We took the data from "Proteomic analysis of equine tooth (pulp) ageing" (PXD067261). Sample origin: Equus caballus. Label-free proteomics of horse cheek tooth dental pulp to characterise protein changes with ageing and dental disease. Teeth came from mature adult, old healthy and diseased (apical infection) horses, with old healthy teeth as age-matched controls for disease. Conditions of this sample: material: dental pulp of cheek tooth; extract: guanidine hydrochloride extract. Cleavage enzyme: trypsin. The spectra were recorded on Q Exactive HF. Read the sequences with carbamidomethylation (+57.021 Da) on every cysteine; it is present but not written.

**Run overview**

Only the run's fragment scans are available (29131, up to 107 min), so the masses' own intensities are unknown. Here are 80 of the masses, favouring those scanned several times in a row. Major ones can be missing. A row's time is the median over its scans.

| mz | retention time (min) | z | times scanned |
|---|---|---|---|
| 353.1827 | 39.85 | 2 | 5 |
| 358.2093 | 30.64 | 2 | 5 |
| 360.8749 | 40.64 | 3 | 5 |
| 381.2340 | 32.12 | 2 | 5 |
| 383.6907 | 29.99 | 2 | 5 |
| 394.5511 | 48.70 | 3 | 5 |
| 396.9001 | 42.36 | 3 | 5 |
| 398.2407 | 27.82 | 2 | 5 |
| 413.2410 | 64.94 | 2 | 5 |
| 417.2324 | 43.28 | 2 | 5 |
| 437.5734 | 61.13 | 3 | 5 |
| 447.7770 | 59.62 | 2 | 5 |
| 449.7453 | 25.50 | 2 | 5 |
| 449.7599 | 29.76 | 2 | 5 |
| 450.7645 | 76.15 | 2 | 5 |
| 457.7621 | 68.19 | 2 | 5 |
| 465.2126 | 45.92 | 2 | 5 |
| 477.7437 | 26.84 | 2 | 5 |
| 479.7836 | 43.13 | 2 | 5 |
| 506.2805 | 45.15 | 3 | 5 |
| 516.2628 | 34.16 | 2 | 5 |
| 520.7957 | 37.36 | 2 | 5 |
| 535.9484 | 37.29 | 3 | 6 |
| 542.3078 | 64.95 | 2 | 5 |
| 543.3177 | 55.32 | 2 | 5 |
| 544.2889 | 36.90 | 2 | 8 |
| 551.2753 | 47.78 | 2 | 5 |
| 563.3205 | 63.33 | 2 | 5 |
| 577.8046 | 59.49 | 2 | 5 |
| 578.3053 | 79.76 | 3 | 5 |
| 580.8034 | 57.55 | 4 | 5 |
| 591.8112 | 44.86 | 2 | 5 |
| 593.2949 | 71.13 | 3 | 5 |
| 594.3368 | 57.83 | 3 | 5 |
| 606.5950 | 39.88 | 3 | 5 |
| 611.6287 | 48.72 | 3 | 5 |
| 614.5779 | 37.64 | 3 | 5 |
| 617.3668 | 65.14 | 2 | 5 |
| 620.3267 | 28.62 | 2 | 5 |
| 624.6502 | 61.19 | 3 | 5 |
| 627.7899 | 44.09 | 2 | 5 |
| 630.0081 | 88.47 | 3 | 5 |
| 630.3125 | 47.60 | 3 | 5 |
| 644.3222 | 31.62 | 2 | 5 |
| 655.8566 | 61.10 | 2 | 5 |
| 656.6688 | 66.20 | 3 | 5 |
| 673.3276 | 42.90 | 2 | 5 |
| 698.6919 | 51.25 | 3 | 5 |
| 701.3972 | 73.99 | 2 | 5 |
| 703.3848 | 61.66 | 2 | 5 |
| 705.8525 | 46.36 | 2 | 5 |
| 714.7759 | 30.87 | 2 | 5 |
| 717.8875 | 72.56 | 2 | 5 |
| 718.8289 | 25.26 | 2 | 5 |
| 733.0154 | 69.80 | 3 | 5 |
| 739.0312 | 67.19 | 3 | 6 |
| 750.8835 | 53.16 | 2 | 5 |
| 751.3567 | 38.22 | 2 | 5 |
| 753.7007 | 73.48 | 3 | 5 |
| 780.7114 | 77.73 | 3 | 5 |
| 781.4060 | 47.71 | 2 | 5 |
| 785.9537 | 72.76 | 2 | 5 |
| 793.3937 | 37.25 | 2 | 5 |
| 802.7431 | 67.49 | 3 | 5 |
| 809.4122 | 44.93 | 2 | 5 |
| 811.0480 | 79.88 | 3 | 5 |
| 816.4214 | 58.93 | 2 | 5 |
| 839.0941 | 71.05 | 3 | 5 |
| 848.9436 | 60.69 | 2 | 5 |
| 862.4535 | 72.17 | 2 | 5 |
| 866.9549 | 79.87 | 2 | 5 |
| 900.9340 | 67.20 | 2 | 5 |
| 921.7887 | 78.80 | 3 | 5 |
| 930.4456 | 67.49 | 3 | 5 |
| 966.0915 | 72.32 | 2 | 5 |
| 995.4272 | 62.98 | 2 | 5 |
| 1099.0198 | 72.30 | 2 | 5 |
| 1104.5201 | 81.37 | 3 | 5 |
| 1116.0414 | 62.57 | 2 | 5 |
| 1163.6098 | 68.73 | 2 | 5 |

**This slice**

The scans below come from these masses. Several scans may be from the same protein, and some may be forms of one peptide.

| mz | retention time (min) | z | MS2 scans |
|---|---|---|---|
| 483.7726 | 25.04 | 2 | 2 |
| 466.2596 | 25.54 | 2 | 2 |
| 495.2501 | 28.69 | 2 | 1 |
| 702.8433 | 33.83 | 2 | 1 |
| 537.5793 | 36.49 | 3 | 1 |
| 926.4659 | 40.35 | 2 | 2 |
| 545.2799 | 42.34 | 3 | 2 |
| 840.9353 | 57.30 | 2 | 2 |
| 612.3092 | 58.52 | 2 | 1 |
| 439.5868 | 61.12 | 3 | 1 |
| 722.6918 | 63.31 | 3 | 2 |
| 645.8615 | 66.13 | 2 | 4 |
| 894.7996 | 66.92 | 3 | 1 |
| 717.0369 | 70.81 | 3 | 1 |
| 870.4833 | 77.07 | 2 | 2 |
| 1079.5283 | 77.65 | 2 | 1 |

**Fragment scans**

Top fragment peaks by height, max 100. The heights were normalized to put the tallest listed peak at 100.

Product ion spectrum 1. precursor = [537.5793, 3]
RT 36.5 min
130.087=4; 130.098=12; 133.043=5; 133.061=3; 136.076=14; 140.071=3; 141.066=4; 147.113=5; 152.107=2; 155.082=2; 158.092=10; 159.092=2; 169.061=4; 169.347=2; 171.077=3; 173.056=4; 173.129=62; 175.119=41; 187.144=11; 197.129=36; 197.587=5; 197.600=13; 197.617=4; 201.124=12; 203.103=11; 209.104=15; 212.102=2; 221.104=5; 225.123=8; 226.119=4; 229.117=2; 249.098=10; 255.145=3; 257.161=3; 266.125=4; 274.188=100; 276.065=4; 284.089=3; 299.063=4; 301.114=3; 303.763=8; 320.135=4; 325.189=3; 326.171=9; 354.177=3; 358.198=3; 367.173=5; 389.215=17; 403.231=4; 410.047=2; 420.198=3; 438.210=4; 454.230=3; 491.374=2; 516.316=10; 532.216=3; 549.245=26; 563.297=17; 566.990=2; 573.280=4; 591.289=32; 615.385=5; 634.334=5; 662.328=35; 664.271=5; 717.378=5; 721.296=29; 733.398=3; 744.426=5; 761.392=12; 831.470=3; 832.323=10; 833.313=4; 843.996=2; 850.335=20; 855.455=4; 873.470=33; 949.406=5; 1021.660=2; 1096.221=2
ID: (pyro)-QLTQHAVEGDCDVR - high
Protein: Alpha-2-HS-glycoprotein (AHSG, A0A5F5Q0V8)
Labelled peaks:
ion	m/z
imm(C(cam))	133.043
y1-NH3+	158.092
internal GD	173.056
y1+	175.119
a2+	197.129
internal VE-CO	201.124
internal HA	209.104
b2+	225.123
internal VE	229.117
y2-NH3+	257.161
internal QH	266.125
y2+	274.188
internal DC	276.065
b3+	326.171
internal TQH	367.173
y3+	389.215
internal TQHA	438.210
b4+	454.230
y4-NH3+	532.216
y4+	549.245
a5+	563.297
b5-H2O+	573.280
b5+	591.289
a6+	634.334
b6+	662.328
y5+	664.271
y6+	721.296
a7+	733.398
b7+	761.392
y7-H2O+	832.323
y7-NH3+	833.313
y7+	850.335
y8+	949.406

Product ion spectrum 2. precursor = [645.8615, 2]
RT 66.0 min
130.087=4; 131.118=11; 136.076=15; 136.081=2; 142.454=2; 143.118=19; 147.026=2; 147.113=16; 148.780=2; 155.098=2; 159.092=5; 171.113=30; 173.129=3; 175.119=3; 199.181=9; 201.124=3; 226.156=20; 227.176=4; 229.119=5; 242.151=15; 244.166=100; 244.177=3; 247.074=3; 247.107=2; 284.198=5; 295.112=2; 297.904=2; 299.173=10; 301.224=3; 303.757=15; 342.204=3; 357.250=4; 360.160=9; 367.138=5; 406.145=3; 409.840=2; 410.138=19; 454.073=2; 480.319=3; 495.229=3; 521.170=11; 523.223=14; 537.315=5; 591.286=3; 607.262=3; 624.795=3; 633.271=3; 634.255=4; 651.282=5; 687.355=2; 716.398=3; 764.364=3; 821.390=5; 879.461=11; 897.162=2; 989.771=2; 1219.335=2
ID: LGLQYMDLIPK - high
Protein: LIM and cysteine-rich domains protein 1 (LMCD1, A0A9L0SPP5)
Labelled peaks:
ion	m/z
y1-NH3+	130.087
imm(Y)	136.076
a2+	143.118
y1+	147.113
b2+	171.113
internal LI-CO	199.181
internal DL-CO	201.124
y2-H2O+	226.156
internal LI	227.176
internal DL	229.119
internal LQ	242.151
y2+	244.166
internal MD	247.074
b3+	284.198
internal YM	295.112
internal GLQ	299.173
internal DLI	342.204
y3+	357.250
internal MDL	360.160
internal YMD	410.138
internal YMDL	523.223
y6+	716.398
b7+	821.390
y7+	879.461

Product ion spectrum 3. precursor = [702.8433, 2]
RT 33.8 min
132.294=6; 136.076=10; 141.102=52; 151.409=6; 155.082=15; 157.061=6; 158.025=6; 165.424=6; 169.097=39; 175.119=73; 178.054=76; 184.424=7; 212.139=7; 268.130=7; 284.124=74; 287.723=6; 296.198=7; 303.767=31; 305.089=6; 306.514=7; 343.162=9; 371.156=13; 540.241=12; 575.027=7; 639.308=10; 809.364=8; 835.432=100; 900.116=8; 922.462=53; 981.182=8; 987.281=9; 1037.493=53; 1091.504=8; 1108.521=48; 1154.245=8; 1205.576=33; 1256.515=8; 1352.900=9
ID: GAAPADSPVVYSDR - high
Protein: LIM and cysteine-rich domains protein 1 (LMCD1, A0A9L0SPP5)
Labelled peaks:
ion	m/z
imm(Y)	136.076
internal AP-CO	141.102
internal AP	169.097
y1+	175.119
internal PAD	284.124
internal PVV	296.198
internal PADS	371.156
y4+	540.241
y5+	639.308
y7+	835.432
y8+	922.462
y9+	1037.493
y10-NH3+	1091.504
y10+	1108.521
y11+	1205.576

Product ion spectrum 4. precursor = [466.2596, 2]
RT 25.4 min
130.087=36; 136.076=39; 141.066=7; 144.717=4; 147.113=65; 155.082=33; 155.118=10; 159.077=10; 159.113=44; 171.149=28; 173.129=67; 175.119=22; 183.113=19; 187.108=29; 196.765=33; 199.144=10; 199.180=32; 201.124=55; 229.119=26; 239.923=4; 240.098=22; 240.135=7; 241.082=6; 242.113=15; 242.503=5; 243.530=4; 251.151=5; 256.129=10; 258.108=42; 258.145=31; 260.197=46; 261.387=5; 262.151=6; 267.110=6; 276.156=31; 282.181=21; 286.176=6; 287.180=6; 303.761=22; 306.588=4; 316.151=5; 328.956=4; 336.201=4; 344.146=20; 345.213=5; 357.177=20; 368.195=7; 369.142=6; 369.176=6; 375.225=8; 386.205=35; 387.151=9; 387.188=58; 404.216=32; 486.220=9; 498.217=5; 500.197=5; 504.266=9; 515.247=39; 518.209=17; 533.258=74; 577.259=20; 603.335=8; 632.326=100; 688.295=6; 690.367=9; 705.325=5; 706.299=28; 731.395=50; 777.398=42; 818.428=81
ID: LSVVEQEK - high
Protein: phosphopyruvate hydratase (ENO1, A0A3Q2IEM4)
Labelled peaks:
ion	m/z
y1-NH3+	130.087
y1+	147.113
internal SV-CO	159.113
internal VV-CO	171.149
a2+	173.129
b2-H2O+	183.113
internal SV	187.108
internal VV	199.144
b2+	201.124
internal VE	229.119
internal EQ-H2O	240.098
internal EQ	258.108
y2-H2O+	258.145
y2+	276.156
b3-H2O+	282.181
internal SVV	286.176
internal VEQ	357.177
internal EQE-H2O	369.142
y3-H2O+	386.205
internal EQE	387.151
y3-NH3+	387.188
y3+	404.216
internal VEQE	486.220
y4-H2O+	515.247
y4+	533.258
y5+	632.326
y6+	731.395
y7+	818.428
Apparently also in the isolation window: GPSSVEDIK (2+, m/z 466.24): b2+ 155.082, b3+ 242.113, y2+ 260.197, y3+ 375.225, y4+ 504.266, y5+ 603.335, y6+ 690.367, y7+ 777.398

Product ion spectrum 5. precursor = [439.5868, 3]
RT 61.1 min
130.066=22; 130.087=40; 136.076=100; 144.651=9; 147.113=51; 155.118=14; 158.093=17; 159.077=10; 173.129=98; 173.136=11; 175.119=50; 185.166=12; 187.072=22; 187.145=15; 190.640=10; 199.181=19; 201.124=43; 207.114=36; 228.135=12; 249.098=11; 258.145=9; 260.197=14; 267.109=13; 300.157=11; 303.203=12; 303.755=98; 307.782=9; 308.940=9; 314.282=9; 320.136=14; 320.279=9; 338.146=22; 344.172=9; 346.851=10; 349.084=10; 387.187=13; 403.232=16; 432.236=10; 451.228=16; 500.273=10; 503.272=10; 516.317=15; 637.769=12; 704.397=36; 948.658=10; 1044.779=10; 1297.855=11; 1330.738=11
ID: SLGELISTLNAAK - high
Protein: Triosephosphate isomerase (TPI1, F6TZS9)
Labelled peaks:
ion	m/z
y1-NH3+	130.087
y1+	147.113
a2+	173.129
b2+	201.124
b3+	258.145
internal LGE	300.157
b4+	387.187
y4+	403.232
b5+	500.273
y5+	516.317
y7+	704.397

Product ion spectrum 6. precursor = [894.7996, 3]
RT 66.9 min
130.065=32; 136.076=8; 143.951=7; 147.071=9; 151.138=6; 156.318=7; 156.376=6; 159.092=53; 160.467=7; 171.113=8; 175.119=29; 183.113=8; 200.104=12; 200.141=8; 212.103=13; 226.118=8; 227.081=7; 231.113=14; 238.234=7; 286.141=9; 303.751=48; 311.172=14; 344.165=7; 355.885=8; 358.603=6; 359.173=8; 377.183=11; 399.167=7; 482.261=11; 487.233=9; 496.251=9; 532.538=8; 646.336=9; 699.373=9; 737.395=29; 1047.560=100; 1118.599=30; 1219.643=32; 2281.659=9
ID: not identified
Some peaks fit a peptide that may have been co-isolated: FTQVTPTSLTAQWTAPNVQLTGYR (3+, m/z 894.13): y1+ 175.119, b3+ 377.183, y4+ 496.251, y6+ 737.395, y9+ 1047.560, y10+ 1118.599, y11+ 1219.643

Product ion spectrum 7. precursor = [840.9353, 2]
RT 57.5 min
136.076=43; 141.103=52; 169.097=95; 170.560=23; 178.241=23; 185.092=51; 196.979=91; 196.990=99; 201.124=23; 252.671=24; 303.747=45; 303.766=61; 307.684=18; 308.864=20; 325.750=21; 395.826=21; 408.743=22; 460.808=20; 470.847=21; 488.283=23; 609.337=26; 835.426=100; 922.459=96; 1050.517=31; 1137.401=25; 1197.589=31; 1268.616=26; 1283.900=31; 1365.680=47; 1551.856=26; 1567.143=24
ID: TTLPAFQSPEFSVTR - high
Protein: Sorting nexin (SNX5, A0A9L0TA91)
Labelled peaks:
ion	m/z
b2-H2O+	185.092
y5+	609.337
y7+	835.426
y8+	922.459
y9+	1050.517
y10+	1197.589
y11+	1268.616
y12+	1365.680

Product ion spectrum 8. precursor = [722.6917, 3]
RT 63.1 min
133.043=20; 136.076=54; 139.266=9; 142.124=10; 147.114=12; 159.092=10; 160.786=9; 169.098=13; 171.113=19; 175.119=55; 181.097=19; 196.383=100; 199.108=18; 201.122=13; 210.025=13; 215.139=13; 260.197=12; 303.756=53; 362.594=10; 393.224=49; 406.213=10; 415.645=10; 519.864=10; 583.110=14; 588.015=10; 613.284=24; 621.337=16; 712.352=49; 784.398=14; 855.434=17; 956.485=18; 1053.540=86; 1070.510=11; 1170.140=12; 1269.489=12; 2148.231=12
ID: VPADTEVVCAAPTAYIDFAR - fairly high
Protein: Triosephosphate isomerase (TPI1, F6TZS9)
Labelled peaks:
ion	m/z
imm(C(cam))	133.043
imm(Y)	136.076
internal PA	169.098
internal PT-CO	171.113
y1+	175.119
internal PT-H2O	181.097
internal PT	199.108
y3+	393.224
b6+	613.284
y5+	621.337
b7+	712.352
y6+	784.398
y7+	855.434
y8+	956.485
y9+	1053.540

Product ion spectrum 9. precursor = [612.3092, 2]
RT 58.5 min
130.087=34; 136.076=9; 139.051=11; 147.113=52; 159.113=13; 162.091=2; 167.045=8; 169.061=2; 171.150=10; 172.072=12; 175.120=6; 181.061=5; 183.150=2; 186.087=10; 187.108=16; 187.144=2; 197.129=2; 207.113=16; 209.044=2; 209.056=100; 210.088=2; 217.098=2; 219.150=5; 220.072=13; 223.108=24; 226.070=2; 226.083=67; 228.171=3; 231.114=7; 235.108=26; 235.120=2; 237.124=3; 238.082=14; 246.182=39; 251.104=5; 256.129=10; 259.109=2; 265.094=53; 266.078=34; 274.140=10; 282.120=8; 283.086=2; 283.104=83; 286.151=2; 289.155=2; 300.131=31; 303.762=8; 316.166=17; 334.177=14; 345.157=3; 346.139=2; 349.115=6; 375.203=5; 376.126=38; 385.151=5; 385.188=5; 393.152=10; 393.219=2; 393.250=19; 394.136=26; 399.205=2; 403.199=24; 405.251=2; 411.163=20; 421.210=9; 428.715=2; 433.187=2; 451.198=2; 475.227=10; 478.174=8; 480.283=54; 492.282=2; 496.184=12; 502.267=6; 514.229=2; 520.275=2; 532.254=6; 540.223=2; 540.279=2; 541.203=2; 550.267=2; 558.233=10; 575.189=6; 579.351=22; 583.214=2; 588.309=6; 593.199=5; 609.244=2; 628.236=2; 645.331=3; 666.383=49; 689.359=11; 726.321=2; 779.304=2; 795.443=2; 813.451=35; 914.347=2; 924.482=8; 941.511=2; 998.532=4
ID: (pyro)-QNGQFSVSFVK - high
Protein: Alpha-2-HS-glycoprotein (AHSG, A0A5F5Q0V8)
Labelled peaks:
ion	m/z
y1-NH3+	130.087
y1+	147.113
internal SV-CO	159.113
internal NG	172.072
internal GQ	186.087
internal SV	187.108
internal FS-CO	207.113
b2-NH3+	209.056
internal FS-H2O	217.098
b2+	226.083
y2-H2O+	228.171
internal FS	235.108
y2+	246.182
internal SVS-H2O	256.129
b3-H2O+	265.094
b3-NH3+	266.078
internal SVS	274.140
b3+	283.104
internal NGQ	300.131
internal FSV-H2O	316.166
internal FSV	334.177
b4-H2O+	393.152
y3+	393.250
b4-NH3+	394.136
b4+	411.163
internal FSVS	421.210
y4+	480.283
b5-H2O+	540.223
b5-NH3+	541.203
b5+	558.233
y5+	579.351
b6-NH3+	628.236
y6+	666.383
b7-H2O+	726.321
y7-H2O+	795.443
y7+	813.451
y8-NH3+	924.482
y8+	941.511
y9+	998.532

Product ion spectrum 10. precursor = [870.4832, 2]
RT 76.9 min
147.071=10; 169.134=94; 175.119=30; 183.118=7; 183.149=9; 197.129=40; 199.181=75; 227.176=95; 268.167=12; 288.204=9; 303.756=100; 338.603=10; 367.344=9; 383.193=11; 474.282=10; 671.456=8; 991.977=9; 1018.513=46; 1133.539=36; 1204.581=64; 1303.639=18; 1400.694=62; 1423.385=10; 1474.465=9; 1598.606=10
ID: LLIPVADGMNEIWLR - high
Protein: FERM domain containing kindlin 2 (FERMT2, A0A9L0S7S8)
Labelled peaks:
ion	m/z
internal PV-CO	169.134
y1+	175.119
internal PV	197.129
a2+	199.181
b2+	227.176
internal PVA	268.167
y2+	288.204
internal PVAD	383.193
y3+	474.282
y8+	1018.513
y9+	1133.539
y10+	1204.581
y11+	1303.639
y12+	1400.694

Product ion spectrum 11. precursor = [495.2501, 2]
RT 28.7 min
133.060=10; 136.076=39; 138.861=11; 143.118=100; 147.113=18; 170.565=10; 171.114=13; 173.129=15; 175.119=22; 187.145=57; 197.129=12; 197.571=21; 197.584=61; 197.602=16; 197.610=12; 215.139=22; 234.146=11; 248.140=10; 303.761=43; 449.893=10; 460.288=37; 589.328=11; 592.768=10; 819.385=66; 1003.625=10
ID: AVDDELATR - high
Protein: Dihydrolipoamide acetyltransferase component of pyruvate dehydrogenase complex (PDHX, A0A3Q2H4F7)
Labelled peaks:
ion	m/z
a2+	143.118
b2+	171.114
y1+	175.119
y4+	460.288
y5+	589.328
y7+	819.385

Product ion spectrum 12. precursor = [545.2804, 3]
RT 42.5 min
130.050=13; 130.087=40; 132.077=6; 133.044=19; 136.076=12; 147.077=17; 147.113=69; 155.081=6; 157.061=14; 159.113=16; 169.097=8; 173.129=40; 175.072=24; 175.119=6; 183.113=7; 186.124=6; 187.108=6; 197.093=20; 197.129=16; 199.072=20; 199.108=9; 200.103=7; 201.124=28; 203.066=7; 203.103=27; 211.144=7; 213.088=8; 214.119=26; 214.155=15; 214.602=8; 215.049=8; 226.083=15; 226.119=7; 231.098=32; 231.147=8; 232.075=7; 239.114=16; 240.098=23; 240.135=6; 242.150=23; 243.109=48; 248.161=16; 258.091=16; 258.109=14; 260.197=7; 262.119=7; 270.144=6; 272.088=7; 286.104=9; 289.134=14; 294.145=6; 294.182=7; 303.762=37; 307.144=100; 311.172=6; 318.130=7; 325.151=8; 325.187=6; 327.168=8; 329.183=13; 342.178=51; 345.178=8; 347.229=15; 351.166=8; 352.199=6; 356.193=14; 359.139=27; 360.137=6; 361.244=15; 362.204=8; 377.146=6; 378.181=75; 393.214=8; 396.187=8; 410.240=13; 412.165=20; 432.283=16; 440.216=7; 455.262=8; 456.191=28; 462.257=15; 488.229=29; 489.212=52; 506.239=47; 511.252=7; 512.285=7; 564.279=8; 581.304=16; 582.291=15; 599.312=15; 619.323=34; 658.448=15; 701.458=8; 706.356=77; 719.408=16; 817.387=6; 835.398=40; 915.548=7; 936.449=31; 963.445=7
ID: VNQIGSVTESLQACK - medium or VNQIGSVTESIQACK - very low
Protein: phosphopyruvate hydratase (ENO1, A0A3Q2IEM4)
Labelled peaks (top candidate):
ion	m/z
y1-NH3+	130.087
imm(C(cam))	133.044
y1+	147.113
internal SV-CO	159.113
internal SV-H2O	169.097
internal VT-CO	173.129
internal VT-H2O	183.113
a2+	186.124
internal SV	187.108
b2-NH3+	197.093
internal QA	200.103
internal VT	201.124
internal TE-CO	203.103
internal TE-H2O	213.088
b2+	214.119
internal QI-CO	214.155
internal TE	231.098
internal AC	232.075
internal QI	242.150
internal NQ	243.109
y2-H2O+	289.134
y2+	307.144
internal SLQ-H2O	311.172
internal TES	318.130
b3-NH3+	325.151
internal SLQ	329.183
b3+	342.178
internal GSVT	345.178
internal NQI	356.193
internal QAC	360.137
y3+	378.181
b4+	455.262
y4-H2O+	488.229
y4-NH3+	489.212
y4+	506.239
b5+	512.285
b6-H2O+	581.304
b6-NH3+	582.291
b6+	599.312
y5+	619.323
y6+	706.356
y7-H2O+	817.387
y7+	835.398
y8+	936.449

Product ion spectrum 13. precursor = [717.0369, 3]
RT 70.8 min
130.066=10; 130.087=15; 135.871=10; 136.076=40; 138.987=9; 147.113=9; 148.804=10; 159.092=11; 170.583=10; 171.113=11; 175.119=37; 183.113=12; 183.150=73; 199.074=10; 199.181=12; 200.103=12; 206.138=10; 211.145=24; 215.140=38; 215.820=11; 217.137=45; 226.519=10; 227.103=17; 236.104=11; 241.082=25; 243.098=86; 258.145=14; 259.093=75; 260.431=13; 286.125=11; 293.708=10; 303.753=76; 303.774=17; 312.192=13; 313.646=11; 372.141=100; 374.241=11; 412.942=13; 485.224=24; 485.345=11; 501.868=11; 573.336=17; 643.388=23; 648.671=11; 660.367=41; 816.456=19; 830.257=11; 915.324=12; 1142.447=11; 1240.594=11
ID: (ac)-AEEIITPIYCTGVSAQVQK - high
Protein: Calpain-1 catalytic subunit (CAPN1, A0A9L0T9Z7)
Labelled peaks:
ion	m/z
y1-NH3+	130.087
imm(Y)	136.076
y1+	147.113
b2+	243.098
y2-NH3+	258.145
internal ITP	312.192
b3+	372.141
y3+	374.241
b4+	485.224
y5+	573.336
y6+	660.367
y8+	816.456
y11+	1240.594

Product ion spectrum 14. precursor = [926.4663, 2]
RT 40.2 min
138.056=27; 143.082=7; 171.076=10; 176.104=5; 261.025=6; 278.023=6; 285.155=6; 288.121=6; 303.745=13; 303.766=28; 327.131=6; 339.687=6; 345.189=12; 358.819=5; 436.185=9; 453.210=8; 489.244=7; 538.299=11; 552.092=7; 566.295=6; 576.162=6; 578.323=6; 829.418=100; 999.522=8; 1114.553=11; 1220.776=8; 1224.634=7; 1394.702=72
ID: GETGLP(ox)GPQGIP(ox)GAVGSP(ox)GR - low
Protein: Collagen alpha-1(XIV) chain (COL14A1, A0A9L0RD15), if the peptide is right
Labelled peaks:
ion	m/z
internal P(ox)G-CO	143.082
internal P(ox)G	171.076
internal GAVG	285.155
b3+	288.121
b4-H2O+	327.131
y3+	345.189
internal P(ox)GPQG	453.210
y5+	489.244
internal P(ox)GPQGI	566.295
y9+	829.418
y11+	999.522
y13+	1224.634
y15+	1394.702

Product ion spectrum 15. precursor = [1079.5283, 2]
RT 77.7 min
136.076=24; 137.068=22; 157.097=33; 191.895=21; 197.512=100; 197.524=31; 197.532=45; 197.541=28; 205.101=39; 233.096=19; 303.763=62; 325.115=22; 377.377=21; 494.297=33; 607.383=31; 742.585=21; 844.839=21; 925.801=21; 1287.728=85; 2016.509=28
ID: TMADSSYN(deam)PEVQNILSFLK - low or TMADSSYNPEVQNILSFLK isolated at M+1 - very low
Protein: FERM domain containing kindlin 2 (FERMT2, A0A9L0S7S8), if the peptide is right
Labelled peaks (top candidate):
ion	m/z
imm(Y)	136.076
a2+	205.101
b2+	233.096
y4+	494.297
y5+	607.383
y11+	1287.728

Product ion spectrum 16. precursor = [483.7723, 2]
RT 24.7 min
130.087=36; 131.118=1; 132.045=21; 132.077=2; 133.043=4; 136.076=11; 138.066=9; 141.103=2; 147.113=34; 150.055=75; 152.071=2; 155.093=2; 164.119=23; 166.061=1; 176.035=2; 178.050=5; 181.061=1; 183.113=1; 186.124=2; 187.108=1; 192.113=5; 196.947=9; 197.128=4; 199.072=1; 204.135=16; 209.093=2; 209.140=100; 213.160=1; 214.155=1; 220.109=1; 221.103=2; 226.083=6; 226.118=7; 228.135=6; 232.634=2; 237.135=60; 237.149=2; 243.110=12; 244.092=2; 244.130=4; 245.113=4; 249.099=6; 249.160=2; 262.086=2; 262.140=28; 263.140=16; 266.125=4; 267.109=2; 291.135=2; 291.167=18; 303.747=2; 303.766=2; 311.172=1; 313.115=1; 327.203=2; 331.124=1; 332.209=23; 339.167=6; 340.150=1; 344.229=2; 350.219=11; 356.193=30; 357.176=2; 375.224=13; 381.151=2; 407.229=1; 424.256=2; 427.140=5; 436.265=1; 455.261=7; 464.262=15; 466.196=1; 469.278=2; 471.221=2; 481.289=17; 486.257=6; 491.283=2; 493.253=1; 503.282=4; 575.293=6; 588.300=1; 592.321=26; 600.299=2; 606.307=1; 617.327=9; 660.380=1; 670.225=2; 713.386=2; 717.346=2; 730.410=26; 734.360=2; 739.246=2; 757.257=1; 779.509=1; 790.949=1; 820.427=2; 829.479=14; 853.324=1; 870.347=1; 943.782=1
ID: HVLNQIDK - high
Protein: Alpha-2-HS-glycoprotein (AHSG, A0A5F5Q0V8)
Labelled peaks:
ion	m/z
y1-NH3+	130.087
y1+	147.113
a2+	209.140
internal VL	213.160
internal LN	228.135
b4++	232.634
b2+	237.135
internal NQ	243.110
y2-H2O+	244.130
y2-NH3+	245.113
y2+	262.140
internal VLN	327.203
b3-H2O+	332.209
b3+	350.219
internal LNQ	356.193
internal QID	357.176
y3+	375.224
a4+	436.265
internal VLNQ	455.261
b4+	464.262
internal LNQI	469.278
internal NQID	471.221
y4-NH3+	486.257
y4+	503.282
b5-NH3+	575.293
b5+	592.321
y5-NH3+	600.299
y5+	617.327
y6-NH3+	713.386
y6+	730.410
b7+	820.427
y7+	829.479

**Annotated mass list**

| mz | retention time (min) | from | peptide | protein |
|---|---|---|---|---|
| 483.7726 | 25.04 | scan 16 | HVLNQIDK | AHSG |
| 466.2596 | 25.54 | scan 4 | LSVVEQEK | ENO1 |
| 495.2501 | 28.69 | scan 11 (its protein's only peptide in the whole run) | AVDDELATR | PDHX (rests on one peptide) |
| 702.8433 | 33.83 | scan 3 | GAAPADSPVVYSDR | LMCD1 |
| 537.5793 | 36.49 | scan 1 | (pyro)-QLTQHAVEGDCDVR | AHSG |
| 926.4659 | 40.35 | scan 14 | GETGLP(ox)GPQGIP(ox)GAVGSP(ox)GR (only a guess) | COL14A1, if the peptide is right |
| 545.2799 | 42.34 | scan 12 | VNQIGSVTESLQACK (I or L uncertain) | ENO1 |
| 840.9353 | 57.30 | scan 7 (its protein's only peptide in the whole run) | TTLPAFQSPEFSVTR | SNX5 (rests on one peptide) |
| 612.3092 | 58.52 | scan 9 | (pyro)-QNGQFSVSFVK | AHSG |
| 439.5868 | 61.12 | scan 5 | SLGELISTLNAAK | TPI1 |
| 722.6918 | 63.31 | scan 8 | VPADTEVVCAAPTAYIDFAR | TPI1 |
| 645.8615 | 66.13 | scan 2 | LGLQYMDLIPK | LMCD1 |
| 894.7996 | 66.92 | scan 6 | unknown | - |
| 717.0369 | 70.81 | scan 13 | (ac)-AEEIITPIYCTGVSAQVQK | CAPN1 |
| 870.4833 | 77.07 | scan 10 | LLIPVADGMNEIWLR | FERMT2 |
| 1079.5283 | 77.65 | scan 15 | TMADSSYN(deam)PEVQNILSFLK (only a guess) | FERMT2, if the peptide is right |

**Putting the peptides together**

- Scans 1, 9 and 16: 3 peptides of Alpha-2-HS-glycoprotein (AHSG, A0A5F5Q0V8). These scans cover residues 58-65, 103-116 and 120-130 of its 363 residues.
- Scans 2 and 3: 2 peptides of LIM and cysteine-rich domains protein 1 (LMCD1, A0A9L0SPP5). These scans cover residues 152-162 and 269-282 of its 386 residues.
- Scans 4 and 12: 2 peptides of phosphopyruvate hydratase (ENO1, A0A3Q2IEM4). These scans cover residues 205-212 and 467-481 of its 557 residues.
- Scans 5 and 8: 2 peptides of Triosephosphate isomerase (TPI1, F6TZS9). These scans cover residues 58-90 of its 286 residues.